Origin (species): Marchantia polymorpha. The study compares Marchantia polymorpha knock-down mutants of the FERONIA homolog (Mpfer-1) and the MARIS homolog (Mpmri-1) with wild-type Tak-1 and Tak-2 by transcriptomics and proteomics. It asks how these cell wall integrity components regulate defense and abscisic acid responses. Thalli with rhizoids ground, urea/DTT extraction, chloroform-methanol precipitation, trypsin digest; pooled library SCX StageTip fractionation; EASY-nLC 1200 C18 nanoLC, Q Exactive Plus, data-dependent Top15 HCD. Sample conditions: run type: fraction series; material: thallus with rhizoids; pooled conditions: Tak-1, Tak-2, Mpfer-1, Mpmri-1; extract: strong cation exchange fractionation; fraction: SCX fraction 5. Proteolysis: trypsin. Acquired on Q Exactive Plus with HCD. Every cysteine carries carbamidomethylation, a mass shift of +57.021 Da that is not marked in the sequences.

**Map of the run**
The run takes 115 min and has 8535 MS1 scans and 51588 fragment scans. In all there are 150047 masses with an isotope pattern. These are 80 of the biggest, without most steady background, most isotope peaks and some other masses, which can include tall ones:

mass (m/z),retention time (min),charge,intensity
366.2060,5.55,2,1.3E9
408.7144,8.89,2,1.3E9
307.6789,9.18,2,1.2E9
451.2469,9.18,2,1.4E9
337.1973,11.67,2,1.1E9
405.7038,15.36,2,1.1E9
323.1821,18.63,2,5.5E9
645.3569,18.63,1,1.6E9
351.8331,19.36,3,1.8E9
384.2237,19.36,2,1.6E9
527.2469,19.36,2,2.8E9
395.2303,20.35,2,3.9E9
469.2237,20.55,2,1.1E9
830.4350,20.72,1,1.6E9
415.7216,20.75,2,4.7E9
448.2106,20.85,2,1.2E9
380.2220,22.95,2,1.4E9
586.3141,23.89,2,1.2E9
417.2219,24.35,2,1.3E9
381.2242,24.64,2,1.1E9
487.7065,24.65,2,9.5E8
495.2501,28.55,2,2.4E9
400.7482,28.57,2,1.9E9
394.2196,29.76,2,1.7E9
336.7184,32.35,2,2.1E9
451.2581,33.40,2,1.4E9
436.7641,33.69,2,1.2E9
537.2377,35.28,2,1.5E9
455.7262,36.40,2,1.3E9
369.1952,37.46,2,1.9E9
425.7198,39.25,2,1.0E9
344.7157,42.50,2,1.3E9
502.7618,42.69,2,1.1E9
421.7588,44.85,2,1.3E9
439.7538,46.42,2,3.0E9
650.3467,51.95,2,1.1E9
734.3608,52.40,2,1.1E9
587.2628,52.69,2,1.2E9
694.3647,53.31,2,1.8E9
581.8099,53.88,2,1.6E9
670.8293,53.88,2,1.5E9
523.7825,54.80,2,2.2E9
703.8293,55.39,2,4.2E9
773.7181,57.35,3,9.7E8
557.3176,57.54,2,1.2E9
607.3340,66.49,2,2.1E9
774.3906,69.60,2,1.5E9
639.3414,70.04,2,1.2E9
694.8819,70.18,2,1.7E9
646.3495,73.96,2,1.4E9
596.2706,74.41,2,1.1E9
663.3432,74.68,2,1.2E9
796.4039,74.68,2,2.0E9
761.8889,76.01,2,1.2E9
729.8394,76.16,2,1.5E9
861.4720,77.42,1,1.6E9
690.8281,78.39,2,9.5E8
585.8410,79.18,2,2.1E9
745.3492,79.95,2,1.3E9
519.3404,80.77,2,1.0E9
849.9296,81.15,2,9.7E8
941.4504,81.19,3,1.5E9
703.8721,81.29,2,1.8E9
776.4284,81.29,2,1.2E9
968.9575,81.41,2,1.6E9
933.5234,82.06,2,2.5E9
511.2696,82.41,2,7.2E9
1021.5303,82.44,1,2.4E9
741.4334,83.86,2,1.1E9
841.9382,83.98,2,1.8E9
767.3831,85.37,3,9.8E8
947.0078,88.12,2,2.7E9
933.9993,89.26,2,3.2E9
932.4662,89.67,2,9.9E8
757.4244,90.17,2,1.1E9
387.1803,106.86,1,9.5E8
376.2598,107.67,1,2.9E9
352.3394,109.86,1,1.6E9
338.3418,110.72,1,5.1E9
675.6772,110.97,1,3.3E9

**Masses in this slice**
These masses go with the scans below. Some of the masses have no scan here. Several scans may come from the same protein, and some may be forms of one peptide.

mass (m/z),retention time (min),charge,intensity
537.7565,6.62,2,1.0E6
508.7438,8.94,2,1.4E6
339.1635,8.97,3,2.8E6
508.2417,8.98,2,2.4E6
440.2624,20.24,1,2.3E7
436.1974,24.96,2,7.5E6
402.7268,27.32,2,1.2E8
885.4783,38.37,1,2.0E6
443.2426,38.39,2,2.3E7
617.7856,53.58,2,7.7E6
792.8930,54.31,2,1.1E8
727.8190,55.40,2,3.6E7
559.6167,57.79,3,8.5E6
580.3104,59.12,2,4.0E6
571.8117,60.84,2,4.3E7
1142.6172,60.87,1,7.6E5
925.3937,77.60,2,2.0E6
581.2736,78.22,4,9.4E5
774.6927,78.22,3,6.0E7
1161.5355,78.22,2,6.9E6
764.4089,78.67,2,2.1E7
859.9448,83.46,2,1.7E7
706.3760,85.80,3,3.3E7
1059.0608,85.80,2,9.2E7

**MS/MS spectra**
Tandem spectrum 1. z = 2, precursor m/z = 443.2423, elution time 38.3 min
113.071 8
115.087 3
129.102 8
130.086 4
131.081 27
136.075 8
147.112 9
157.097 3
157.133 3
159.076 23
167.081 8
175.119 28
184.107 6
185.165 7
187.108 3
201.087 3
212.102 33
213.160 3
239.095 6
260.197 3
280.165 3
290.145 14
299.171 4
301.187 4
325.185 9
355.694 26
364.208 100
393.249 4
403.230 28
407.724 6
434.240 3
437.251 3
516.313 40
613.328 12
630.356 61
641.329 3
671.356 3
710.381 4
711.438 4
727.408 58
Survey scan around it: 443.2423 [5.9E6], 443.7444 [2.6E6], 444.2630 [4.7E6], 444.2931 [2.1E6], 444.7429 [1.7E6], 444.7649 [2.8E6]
Peak assignments: 175.119 (y1 +R), 290.145 (y2 +D), 403.230 (y3 +L), 516.313 (y4 +L), 630.356 (y5 +N), 727.408 (y6 +P), 364.208 (y6^2), 407.724 (y7^2 +S), 159.076 (b2 +AS), 613.328 (y5-17), 710.381 (y6-17), 355.694 (y6-17^2), 131.081 (a2), 434.240 (p-18^2), 184.107 (int. PN-28), 212.102 (int. PN), 325.185 (int. PNL)
Sequence: ASPNLLDR
Probability: 0.99
From: Ribosome-recycling factor, chloroplastic (Mp_5g14000, A0AAF6BI55)

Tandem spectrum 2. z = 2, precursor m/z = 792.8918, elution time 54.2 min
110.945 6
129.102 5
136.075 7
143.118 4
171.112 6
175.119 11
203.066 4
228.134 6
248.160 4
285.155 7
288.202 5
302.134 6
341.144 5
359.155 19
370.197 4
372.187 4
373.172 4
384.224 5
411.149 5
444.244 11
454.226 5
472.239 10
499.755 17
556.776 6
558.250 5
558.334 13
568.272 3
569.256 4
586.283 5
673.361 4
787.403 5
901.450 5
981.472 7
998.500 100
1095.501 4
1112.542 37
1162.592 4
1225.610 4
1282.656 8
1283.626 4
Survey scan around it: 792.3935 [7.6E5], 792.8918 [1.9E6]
Peak assignments: 175.119 (y1 +R), 288.202 (y2 +I), 558.334 (y5 +GNV), 673.361 (y6 +D), 787.403 (y7 +N), 901.450 (y8 +N), 998.500 (y9 +P), 499.755 (y9^2), 1112.542 (y10 +N), 556.776 (y10^2), 1282.656 (y12 +GL), 203.066 (b2 +SD), 302.134 (b3 +V), 359.155 (b4 +G), 472.239 (b5 +L), 586.283 (b6 +N), 981.472 (y9-17), 341.144 (b4-18), 454.226 (b5-18), 568.272 (b6-18), 569.256 (b6-17), 444.244 (a5), 143.118 (int. GL-28), 171.112 (int. GL), 228.134 (int. LN), 285.155 (int. GLN), 384.224 (int. VGLN)
Sequence: SDVGLNPNNDGNVIR selected as M+1
Probability: 0.99
From: Ribosome-recycling factor, chloroplastic (Mp_5g14000, A0AAF6BI55)

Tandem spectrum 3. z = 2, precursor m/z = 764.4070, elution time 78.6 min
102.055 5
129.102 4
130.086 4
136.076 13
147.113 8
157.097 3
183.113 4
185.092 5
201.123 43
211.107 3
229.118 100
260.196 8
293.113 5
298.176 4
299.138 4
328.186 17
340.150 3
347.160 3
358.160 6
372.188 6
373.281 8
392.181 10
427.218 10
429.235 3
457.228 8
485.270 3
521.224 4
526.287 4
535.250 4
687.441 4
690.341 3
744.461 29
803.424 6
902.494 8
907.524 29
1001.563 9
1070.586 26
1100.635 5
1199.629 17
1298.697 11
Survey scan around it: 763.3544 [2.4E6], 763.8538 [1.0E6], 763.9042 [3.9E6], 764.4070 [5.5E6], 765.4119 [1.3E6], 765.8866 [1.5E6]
Peak assignments: 147.113 (y1 +K), 260.196 (y2 +L), 373.281 (y3 +I), 687.441 (y6 +TNV), 744.461 (y7 +G), 907.524 (y8 +Y), 1070.586 (y9 +Y), 1199.629 (y10 +E), 1298.697 (y11 +V), 229.118 (b2 +VE), 328.186 (b3 +V), 457.228 (b4 +E), 129.102 (y1-18), 130.086 (y1-17), 211.107 (b2-18), 201.123 (a2), 429.235 (a4), 293.113 (int. EY), 340.150 (int. EVE-18), 358.160 (int. EVE), 372.188 (int. GTNV), 392.181 (int. VEY), 521.224 (int. EVEY), 102.055 (imm(E)), 136.076 (imm(Y))
Sequence: VEVEYYGTNVILK selected as M+1
Probability: 0.99
From: Ribosome-recycling factor, chloroplastic (Mp_5g14000, A0AAF6BI55)

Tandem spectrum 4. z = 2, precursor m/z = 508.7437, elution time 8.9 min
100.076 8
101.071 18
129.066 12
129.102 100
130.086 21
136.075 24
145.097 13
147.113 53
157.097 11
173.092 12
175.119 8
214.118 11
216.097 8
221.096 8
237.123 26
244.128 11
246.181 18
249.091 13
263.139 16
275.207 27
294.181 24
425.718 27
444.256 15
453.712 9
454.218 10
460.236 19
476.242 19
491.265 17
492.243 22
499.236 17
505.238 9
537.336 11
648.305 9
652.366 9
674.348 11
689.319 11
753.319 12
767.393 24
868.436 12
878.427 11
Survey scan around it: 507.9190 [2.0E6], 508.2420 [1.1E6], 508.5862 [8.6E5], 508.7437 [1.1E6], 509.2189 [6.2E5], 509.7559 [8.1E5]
Peak assignments: 147.113 (y1 +K), 275.207 (y2 +K), 537.336 (y4 +YV), 652.366 (y5 +D), 767.393 (y6 +D), 868.436 (y7 +T), 249.091 (b2 +M[+15.9949]T), 129.102 (y1-18), 130.086 (y1-17), 425.718 (y7-18^2), 221.096 (a2), 476.242 (p-64^2), 499.236 (p-18^2), 136.075 (imm(Y))
Sequence: M[+15.9949]TDDYVKK selected as M+1
Probability: 0.99
From: Ribosome-recycling factor, chloroplastic (Mp_5g14000, A0AAF6BI55)

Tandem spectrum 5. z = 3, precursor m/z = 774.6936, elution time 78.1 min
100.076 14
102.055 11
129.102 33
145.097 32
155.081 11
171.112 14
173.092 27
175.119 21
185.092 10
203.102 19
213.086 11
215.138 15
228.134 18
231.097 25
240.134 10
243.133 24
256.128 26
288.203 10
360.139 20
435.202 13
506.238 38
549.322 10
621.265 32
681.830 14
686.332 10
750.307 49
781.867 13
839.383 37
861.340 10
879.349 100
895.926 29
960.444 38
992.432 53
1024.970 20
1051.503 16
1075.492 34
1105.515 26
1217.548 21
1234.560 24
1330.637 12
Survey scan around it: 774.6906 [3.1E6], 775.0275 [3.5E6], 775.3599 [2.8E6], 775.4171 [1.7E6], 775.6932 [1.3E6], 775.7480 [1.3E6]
Peak assignments: 175.119 (y1 +R), 435.202 (y3 +ME), 506.238 (y4 +A), 621.265 (y5 +D), 750.307 (y6 +E), 879.349 (y7 +E), 992.432 (y8 +I), 1105.515 (y9 +L), 1234.560 (y10 +E), 681.830 (y11^2 +K), 781.867 (y13^2 +AE), 839.383 (y14^2 +D), 895.926 (y15^2 +I), 960.444 (y16^2 +E), 1024.970 (y17^2 +E), 1075.492 (y18^2 +T), 173.092 (b2 +AT), 1217.548 (b11), 1330.637 (b12 +L), 861.340 (y7-18), 155.081 (b2-18), 256.128 (b3-18), 145.097 (a2), 185.092 (int. TT-18), 203.102 (int. TT), 213.086 (int. TE-18), 215.138 (int. EI-28), 231.097 (int. TE), 243.133 (int. EI), 360.139 (int. TEE), 102.055 (imm(E))
Sequence: ATTEEIDAEKELIEEDAMER
Probability: 0.99
From: Ribosome-recycling factor, chloroplastic (Mp_5g14000, A0AAF6BI55)

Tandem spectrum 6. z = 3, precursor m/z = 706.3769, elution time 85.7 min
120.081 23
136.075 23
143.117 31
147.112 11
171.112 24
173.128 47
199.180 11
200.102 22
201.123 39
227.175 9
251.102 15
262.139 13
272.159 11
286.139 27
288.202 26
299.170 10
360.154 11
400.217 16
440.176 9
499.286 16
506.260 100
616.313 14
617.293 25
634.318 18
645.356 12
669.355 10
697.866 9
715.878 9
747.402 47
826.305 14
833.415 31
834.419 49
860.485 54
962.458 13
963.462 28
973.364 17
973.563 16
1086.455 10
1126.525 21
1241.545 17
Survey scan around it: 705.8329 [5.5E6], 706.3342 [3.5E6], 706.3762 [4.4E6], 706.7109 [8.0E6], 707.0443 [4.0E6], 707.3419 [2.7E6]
Peak assignments: 147.112 (y1 +K), 262.139 (y2 +D), 506.260 (y4 +PF), 634.318 (y5 +Q), 747.402 (y6 +I), 860.485 (y7 +L), 973.563 (y8 +I), 715.878 (y13^2), 201.123 (b2 +SI), 272.159 (b3 +A), 400.217 (b4 +Q), 499.286 (b5 +V), 616.313 (y5-18), 617.293 (y5-17), 669.355 (b7-18), 1126.525 (b12-18), 173.128 (a2), 199.180 (int. IL-28), 200.102 (int. AQ), 227.175 (int. IL), 286.139 (int. STP), 299.170 (int. AQV), 360.154 (int. PFD), 120.081 (imm(F))
Sequence: SIAQVSTPDGSTILIQPFDK
Probability: 0.99
From: Ribosome-recycling factor, chloroplastic (Mp_5g14000, A0AAF6BI55)

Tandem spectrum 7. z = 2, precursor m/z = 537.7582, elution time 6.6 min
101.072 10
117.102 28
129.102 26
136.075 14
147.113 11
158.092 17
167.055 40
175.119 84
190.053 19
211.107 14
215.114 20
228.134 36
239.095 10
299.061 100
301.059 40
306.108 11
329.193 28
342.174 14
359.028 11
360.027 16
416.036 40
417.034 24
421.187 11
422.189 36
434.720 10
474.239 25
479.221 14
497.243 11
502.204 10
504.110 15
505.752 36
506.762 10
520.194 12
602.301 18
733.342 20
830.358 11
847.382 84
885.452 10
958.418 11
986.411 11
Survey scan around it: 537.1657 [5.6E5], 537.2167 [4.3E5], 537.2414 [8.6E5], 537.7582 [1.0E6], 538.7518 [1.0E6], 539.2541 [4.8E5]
Peak assignments: 175.119 (y1 +R), 474.239 (y4 +GQN), 602.301 (y5 +Q), 733.342 (y6 +M), 847.382 (y7 +N), 228.134 (b2 +VQ), 342.174 (b3 +N), 158.092 (y1-17), 830.358 (y7-17), 958.418 (y8-17), 211.107 (b2-17), 502.204 (int. QNMQ), 101.072 (imm(Q))
Sequence: VQNMQGQNR
Probability: 0.95
From: Cyclic nucleotide-binding domain-containing protein (Mp_6g01920, A0AAF6BMK5)

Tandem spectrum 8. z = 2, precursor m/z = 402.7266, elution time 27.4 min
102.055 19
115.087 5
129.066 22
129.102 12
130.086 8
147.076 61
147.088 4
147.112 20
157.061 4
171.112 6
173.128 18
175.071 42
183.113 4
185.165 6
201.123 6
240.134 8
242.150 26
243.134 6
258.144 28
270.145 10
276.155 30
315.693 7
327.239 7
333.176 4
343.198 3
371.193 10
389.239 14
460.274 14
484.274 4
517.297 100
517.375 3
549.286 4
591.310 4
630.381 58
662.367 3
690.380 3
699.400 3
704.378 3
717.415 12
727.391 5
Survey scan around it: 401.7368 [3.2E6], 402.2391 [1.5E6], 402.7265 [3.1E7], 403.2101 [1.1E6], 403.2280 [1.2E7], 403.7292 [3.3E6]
Peak assignments: 147.112 (y1 +K), 276.155 (y2 +E), 389.239 (y3 +I), 460.274 (y4 +A), 517.297 (y5 +G), 630.381 (y6 +L), 315.693 (y6^2), 717.415 (y7 +S), 175.071 (b2 +SS), 129.102 (y1-18), 130.086 (y1-17), 258.144 (y2-18), 699.400 (y7-18), 157.061 (b2-18), 270.145 (b3-18), 147.076 (a2), 129.066 (int. GA), 171.112 (int. LG), 173.128 (int. SL-28), 183.113 (int. SL-18), 201.123 (int. SL), 242.150 (int. LGA), 243.134 (int. IE), 371.193 (int. GAIE), 102.055 (imm(E))
Sequence: SSLGAIEK
Probability: 0.99
From: Ribosome-recycling factor, chloroplastic (Mp_5g14000, A0AAF6BI55)

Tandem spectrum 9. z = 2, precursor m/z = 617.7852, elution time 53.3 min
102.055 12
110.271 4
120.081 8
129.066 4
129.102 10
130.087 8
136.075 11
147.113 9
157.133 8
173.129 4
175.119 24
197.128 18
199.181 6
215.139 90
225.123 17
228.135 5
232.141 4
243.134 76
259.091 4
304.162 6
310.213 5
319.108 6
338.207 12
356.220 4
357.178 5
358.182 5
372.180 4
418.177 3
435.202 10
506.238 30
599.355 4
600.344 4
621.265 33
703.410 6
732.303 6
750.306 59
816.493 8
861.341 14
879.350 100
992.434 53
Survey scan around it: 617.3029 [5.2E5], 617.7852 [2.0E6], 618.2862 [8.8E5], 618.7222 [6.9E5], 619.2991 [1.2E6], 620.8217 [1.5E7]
Against scan 5, this peptide measures about 1087.50 Da lighter. The peaks in common include scan 5's y1, y3, y4, y5, y6, y7 and y8. Moved by the same mass: that scan's b12 to 243.134 (b2 here).
Peak assignments: 175.119 (y1 +R), 304.162 (y2 +E), 435.202 (y3 +M), 506.238 (y4 +A), 621.265 (y5 +D), 750.306 (y6 +E), 879.350 (y7 +E), 992.434 (y8 +I), 243.134 (b2 +EL), 356.220 (b3 +I), 418.177 (y3-17), 732.303 (y6-18), 861.341 (y7-18), 225.123 (b2-18), 338.207 (b3-18), 102.055 (a1), 215.139 (a2), 259.091 (int. EE)
Sequence: ELIEEDAMER
Probability: 0.99
From: Ribosome-recycling factor, chloroplastic (Mp_5g14000, A0AAF6BI55)

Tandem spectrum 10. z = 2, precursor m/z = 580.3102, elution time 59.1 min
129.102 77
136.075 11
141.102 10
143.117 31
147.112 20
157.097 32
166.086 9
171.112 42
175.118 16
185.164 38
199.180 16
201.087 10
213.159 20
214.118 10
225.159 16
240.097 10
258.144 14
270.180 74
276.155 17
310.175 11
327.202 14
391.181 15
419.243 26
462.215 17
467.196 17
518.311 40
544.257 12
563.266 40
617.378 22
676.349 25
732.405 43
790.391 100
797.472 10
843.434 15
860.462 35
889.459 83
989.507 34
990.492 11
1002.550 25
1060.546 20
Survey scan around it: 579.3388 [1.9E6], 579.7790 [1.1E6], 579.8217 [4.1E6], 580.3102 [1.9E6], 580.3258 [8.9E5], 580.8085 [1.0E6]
Peak assignments: 175.118 (y1 +R), 419.243 (y3 +ML), 518.311 (y4 +V), 617.378 (y5 +V), 732.405 (y6 +D), 860.462 (y7 +Q), 989.507 (y8 +E), 1060.546 (y9 +A), 171.112 (b2 +VA), 843.434 (y7-17), 143.117 (a2)
Sequence: VAEQDVVMLR
Probability: 0.99
From: Uncharacterized protein (AXG93_868s1300, A0A176VLT6)

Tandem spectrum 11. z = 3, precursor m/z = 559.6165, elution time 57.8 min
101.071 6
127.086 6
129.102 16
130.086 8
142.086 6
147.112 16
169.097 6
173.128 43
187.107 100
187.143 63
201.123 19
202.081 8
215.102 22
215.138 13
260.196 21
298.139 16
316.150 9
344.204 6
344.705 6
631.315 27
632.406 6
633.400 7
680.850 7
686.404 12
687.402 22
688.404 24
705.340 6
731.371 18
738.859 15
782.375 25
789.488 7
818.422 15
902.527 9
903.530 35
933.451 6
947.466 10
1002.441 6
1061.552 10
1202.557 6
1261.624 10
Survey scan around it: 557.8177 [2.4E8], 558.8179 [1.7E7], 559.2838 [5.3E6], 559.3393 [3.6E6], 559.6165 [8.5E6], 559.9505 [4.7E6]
Peak assignments: 147.112 (y1 +K), 705.340 (y6), 818.422 (y7 +L), 933.451 (y8 +D), 1061.552 (y9 +K), 738.859 (y13^2), 782.375 (y14^2 +S), 201.123 (b2 +LS), 129.102 (y1-18), 130.086 (y1-17), 173.128 (a2), 298.139 (int. DLS-18), 316.150 (int. DLS), 101.071 (imm(Q))
Sequence: LSSDNVKDLSDDIQK
Probability: 0.98
From: Ribosome-recycling factor, chloroplastic (Mp_5g14000, A0AAF6BI55)

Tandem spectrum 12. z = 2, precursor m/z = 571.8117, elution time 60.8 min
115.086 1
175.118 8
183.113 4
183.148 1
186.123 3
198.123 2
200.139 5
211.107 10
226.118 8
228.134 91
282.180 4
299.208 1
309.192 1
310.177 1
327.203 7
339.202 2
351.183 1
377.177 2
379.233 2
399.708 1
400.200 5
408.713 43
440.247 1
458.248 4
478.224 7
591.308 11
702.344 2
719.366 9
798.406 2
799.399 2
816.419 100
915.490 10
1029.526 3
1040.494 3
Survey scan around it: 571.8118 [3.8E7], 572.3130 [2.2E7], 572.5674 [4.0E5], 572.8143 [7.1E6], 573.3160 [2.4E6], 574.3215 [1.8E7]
Peak assignments: 175.118 (y1 +R), 377.177 (y3 +SD), 478.224 (y4 +T), 591.308 (y5 +L), 719.366 (y6 +Q), 816.419 (y7 +P), 408.713 (y7^2), 915.490 (y8 +V), 458.248 (y8^2), 1029.526 (y9 +N), 228.134 (b2 +LN), 327.203 (b3 +V), 702.344 (y6-17), 351.183 (y6-18^2), 798.406 (y7-18), 799.399 (y7-17), 399.708 (y7-18^2), 400.200 (y7-17^2), 211.107 (b2-17), 309.192 (b3-18), 310.177 (b3-17), 200.139 (a2), 299.208 (a3), 198.123 (int. PQ-28), 226.118 (int. PQ), 339.202 (int. PQL), 440.247 (int. PQLT)
Sequence: LNVPQLTSDR
Probability: 0.99
From: Ribosome-recycling factor, chloroplastic (Mp_5g14000, A0AAF6BI55)

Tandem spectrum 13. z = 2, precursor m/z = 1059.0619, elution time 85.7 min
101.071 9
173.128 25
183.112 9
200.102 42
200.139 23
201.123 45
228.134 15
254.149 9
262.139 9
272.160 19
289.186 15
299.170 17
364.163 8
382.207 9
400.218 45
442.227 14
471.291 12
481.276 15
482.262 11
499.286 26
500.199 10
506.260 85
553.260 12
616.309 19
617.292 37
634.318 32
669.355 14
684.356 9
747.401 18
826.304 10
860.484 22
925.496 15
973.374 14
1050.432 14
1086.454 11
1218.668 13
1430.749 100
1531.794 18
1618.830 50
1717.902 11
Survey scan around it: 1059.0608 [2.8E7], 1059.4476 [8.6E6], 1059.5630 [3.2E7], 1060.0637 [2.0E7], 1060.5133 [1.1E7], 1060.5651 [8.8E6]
Same neutral mass as scan 6, at another charge and at about the same time. The peaks in common include that scan's b3, b4, b5, y2, y4, y5, y6 and y7.
Peak assignments: 262.139 (y2 +DK), 506.260 (y4 +PF), 634.318 (y5 +Q), 747.401 (y6 +I), 860.484 (y7 +L), 1218.668 (y11), 1430.749 (y13 +PD), 1531.794 (y14 +T), 1618.830 (y15 +S), 1717.902 (y16 +V), 201.123 (b2 +SI), 272.160 (b3 +A), 400.218 (b4 +Q), 499.286 (b5 +V), 616.309 (y5-18), 617.292 (y5-17), 183.112 (b2-18), 254.149 (b3-18), 382.207 (b4-18), 481.276 (b5-18), 482.262 (b5-17), 669.355 (b7-18), 173.128 (a2), 471.291 (a5), 200.102 (int. AQ), 200.139 (int. QV-28), 228.134 (int. QV), 299.170 (int. AQV), 101.071 (imm(Q))
Sequence: SIAQVSTPDGSTILIQPFDK
Probability: 0.99
From: Ribosome-recycling factor, chloroplastic (Mp_5g14000, A0AAF6BI55)

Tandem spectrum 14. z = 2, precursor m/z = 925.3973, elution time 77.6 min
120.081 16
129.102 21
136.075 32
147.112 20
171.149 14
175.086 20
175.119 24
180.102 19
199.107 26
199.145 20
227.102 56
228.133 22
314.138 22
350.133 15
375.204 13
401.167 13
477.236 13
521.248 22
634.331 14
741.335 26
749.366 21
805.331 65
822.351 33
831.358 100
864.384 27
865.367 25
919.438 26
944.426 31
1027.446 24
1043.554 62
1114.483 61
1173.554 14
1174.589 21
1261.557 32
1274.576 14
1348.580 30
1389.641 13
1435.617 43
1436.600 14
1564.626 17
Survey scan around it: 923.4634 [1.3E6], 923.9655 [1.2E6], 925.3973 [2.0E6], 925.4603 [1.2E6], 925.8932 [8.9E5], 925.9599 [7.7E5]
Peak assignments: 175.119 (y1 +R), 521.248 (y4 +SMQ), 634.331 (y5 +I), 749.366 (y6 +D), 864.384 (y7 +D), 1027.446 (y8 +Y), 1114.483 (y9 +S), 1261.557 (y10 +F), 1348.580 (y11 +S), 1435.617 (y12 +S), 831.358 (y14^2 +PE), 822.351 (y14-18^2), 199.107 (int. PE-28), 227.102 (int. PE), 401.167 (int. PESS), 120.081 (imm(F)), 136.075 (imm(Y))
Sequence: GMPESSFSYDDISMQR
Probability: 0.90
From: Uncharacterized protein (AXG93_868s1300, A0A176VLT6)

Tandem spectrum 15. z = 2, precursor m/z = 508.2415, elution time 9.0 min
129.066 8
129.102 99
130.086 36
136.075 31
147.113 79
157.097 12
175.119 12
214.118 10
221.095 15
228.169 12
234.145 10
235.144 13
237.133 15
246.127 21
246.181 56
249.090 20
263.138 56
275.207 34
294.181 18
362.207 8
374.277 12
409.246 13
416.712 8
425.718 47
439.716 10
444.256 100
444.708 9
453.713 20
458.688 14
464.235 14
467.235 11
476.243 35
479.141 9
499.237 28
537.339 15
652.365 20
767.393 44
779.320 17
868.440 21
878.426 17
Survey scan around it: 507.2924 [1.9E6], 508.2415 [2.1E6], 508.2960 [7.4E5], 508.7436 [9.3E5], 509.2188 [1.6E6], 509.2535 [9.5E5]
Peak assignments: 147.113 (y1 +K), 275.207 (y2 +K), 374.277 (y3 +V), 537.339 (y4 +Y), 652.365 (y5 +D), 767.393 (y6 +D), 868.440 (y7 +T), 249.090 (b2 +M[+15.9949]T), 479.141 (b4 +DD), 129.102 (y1-18), 130.086 (y1-17), 425.718 (y7-18^2), 221.095 (a2), 476.243 (p-64^2), 499.237 (p-18^2), 136.075 (imm(Y))
Sequence: M[+15.9949]TDDYVKK
Probability: 0.99
From: Ribosome-recycling factor, chloroplastic (Mp_5g14000, A0AAF6BI55)

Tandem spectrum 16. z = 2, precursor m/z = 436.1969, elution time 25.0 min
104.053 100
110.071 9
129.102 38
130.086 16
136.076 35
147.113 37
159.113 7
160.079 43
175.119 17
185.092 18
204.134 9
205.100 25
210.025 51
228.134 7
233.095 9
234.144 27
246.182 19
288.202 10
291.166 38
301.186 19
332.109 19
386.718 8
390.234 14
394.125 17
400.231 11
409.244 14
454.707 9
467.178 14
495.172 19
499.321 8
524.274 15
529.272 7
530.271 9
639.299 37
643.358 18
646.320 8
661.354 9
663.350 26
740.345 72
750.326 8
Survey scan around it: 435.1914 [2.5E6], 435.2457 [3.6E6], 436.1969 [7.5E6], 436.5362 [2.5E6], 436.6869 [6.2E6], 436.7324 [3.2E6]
Peak assignments: 147.113 (y1 +K), 246.182 (y2 +V), 409.244 (y3 +Y), 524.274 (y4 +D), 639.299 (y5 +D), 740.345 (y6 +T), 233.095 (b2 +MT), 129.102 (y1-18), 130.086 (y1-17), 205.100 (a2), 332.109 (int. TDD), 394.125 (int. DDY), 495.172 (int. TDDY), 104.053 (imm(M)), 136.076 (imm(Y))
Sequence: MTDDYVK
Probability: 0.99
From: Ribosome-recycling factor, chloroplastic (Mp_5g14000, A0AAF6BI55)

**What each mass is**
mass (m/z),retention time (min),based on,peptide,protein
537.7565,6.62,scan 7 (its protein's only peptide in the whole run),VQNMQGQNR,Cyclic nucleotide-binding domain-containing protein (A0AAF6BMK5) (rests on one peptide)
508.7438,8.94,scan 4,M[+15.9949]TDDYVKK selected as M+1,"Ribosome-recycling factor, chloroplastic (A0AAF6BI55)"
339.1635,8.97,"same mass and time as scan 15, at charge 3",M[+15.9949]TDDYVKK,"Ribosome-recycling factor, chloroplastic (A0AAF6BI55)"
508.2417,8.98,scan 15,M[+15.9949]TDDYVKK,"Ribosome-recycling factor, chloroplastic (A0AAF6BI55)"
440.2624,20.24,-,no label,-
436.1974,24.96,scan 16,MTDDYVK,"Ribosome-recycling factor, chloroplastic (A0AAF6BI55)"
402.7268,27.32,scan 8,SSLGAIEK,"Ribosome-recycling factor, chloroplastic (A0AAF6BI55)"
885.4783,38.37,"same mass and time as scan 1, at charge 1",ASPNLLDR,"Ribosome-recycling factor, chloroplastic (A0AAF6BI55)"
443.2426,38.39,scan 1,ASPNLLDR,"Ribosome-recycling factor, chloroplastic (A0AAF6BI55)"
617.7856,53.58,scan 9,ELIEEDAMER,"Ribosome-recycling factor, chloroplastic (A0AAF6BI55)"
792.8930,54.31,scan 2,SDVGLNPNNDGNVIR selected as M+1,"Ribosome-recycling factor, chloroplastic (A0AAF6BI55)"
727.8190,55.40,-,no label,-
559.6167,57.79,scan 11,LSSDNVKDLSDDIQK,"Ribosome-recycling factor, chloroplastic (A0AAF6BI55)"
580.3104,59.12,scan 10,VAEQDVVMLR,Uncharacterized protein (A0A176VLT6)
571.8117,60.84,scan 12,LNVPQLTSDR,"Ribosome-recycling factor, chloroplastic (A0AAF6BI55)"
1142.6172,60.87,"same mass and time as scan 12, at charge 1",LNVPQLTSDR,"Ribosome-recycling factor, chloroplastic (A0AAF6BI55)"
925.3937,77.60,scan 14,GMPESSFSYDDISMQR,Uncharacterized protein (A0A176VLT6)
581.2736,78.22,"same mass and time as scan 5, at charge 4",ATTEEIDAEKELIEEDAMER,"Ribosome-recycling factor, chloroplastic (A0AAF6BI55)"
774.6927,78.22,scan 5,ATTEEIDAEKELIEEDAMER,"Ribosome-recycling factor, chloroplastic (A0AAF6BI55)"
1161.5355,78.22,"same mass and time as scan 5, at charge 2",ATTEEIDAEKELIEEDAMER,"Ribosome-recycling factor, chloroplastic (A0AAF6BI55)"
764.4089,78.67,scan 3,VEVEYYGTNVILK selected as M+1,"Ribosome-recycling factor, chloroplastic (A0AAF6BI55)"
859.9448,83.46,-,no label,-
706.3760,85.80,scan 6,SIAQVSTPDGSTILIQPFDK,"Ribosome-recycling factor, chloroplastic (A0AAF6BI55)"
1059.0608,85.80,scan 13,SIAQVSTPDGSTILIQPFDK,"Ribosome-recycling factor, chloroplastic (A0AAF6BI55)"

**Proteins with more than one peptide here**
- Scans 1, 2, 3, 4, 5, 6, 8, 9, 11, 12, 13, 15 and 16: 11 peptides of Ribosome-recycling factor, chloroplastic (Mp_5g14000, A0AAF6BI55). These scans cover residues 97-116, 136-184, 189-213 and 252-274 of its 289 residues.
- Scans 10 and 14: 2 peptides of Uncharacterized protein (AXG93_868s1300, A0A176VLT6). These scans cover residues 15-30 and 160-169 of its 477 residues.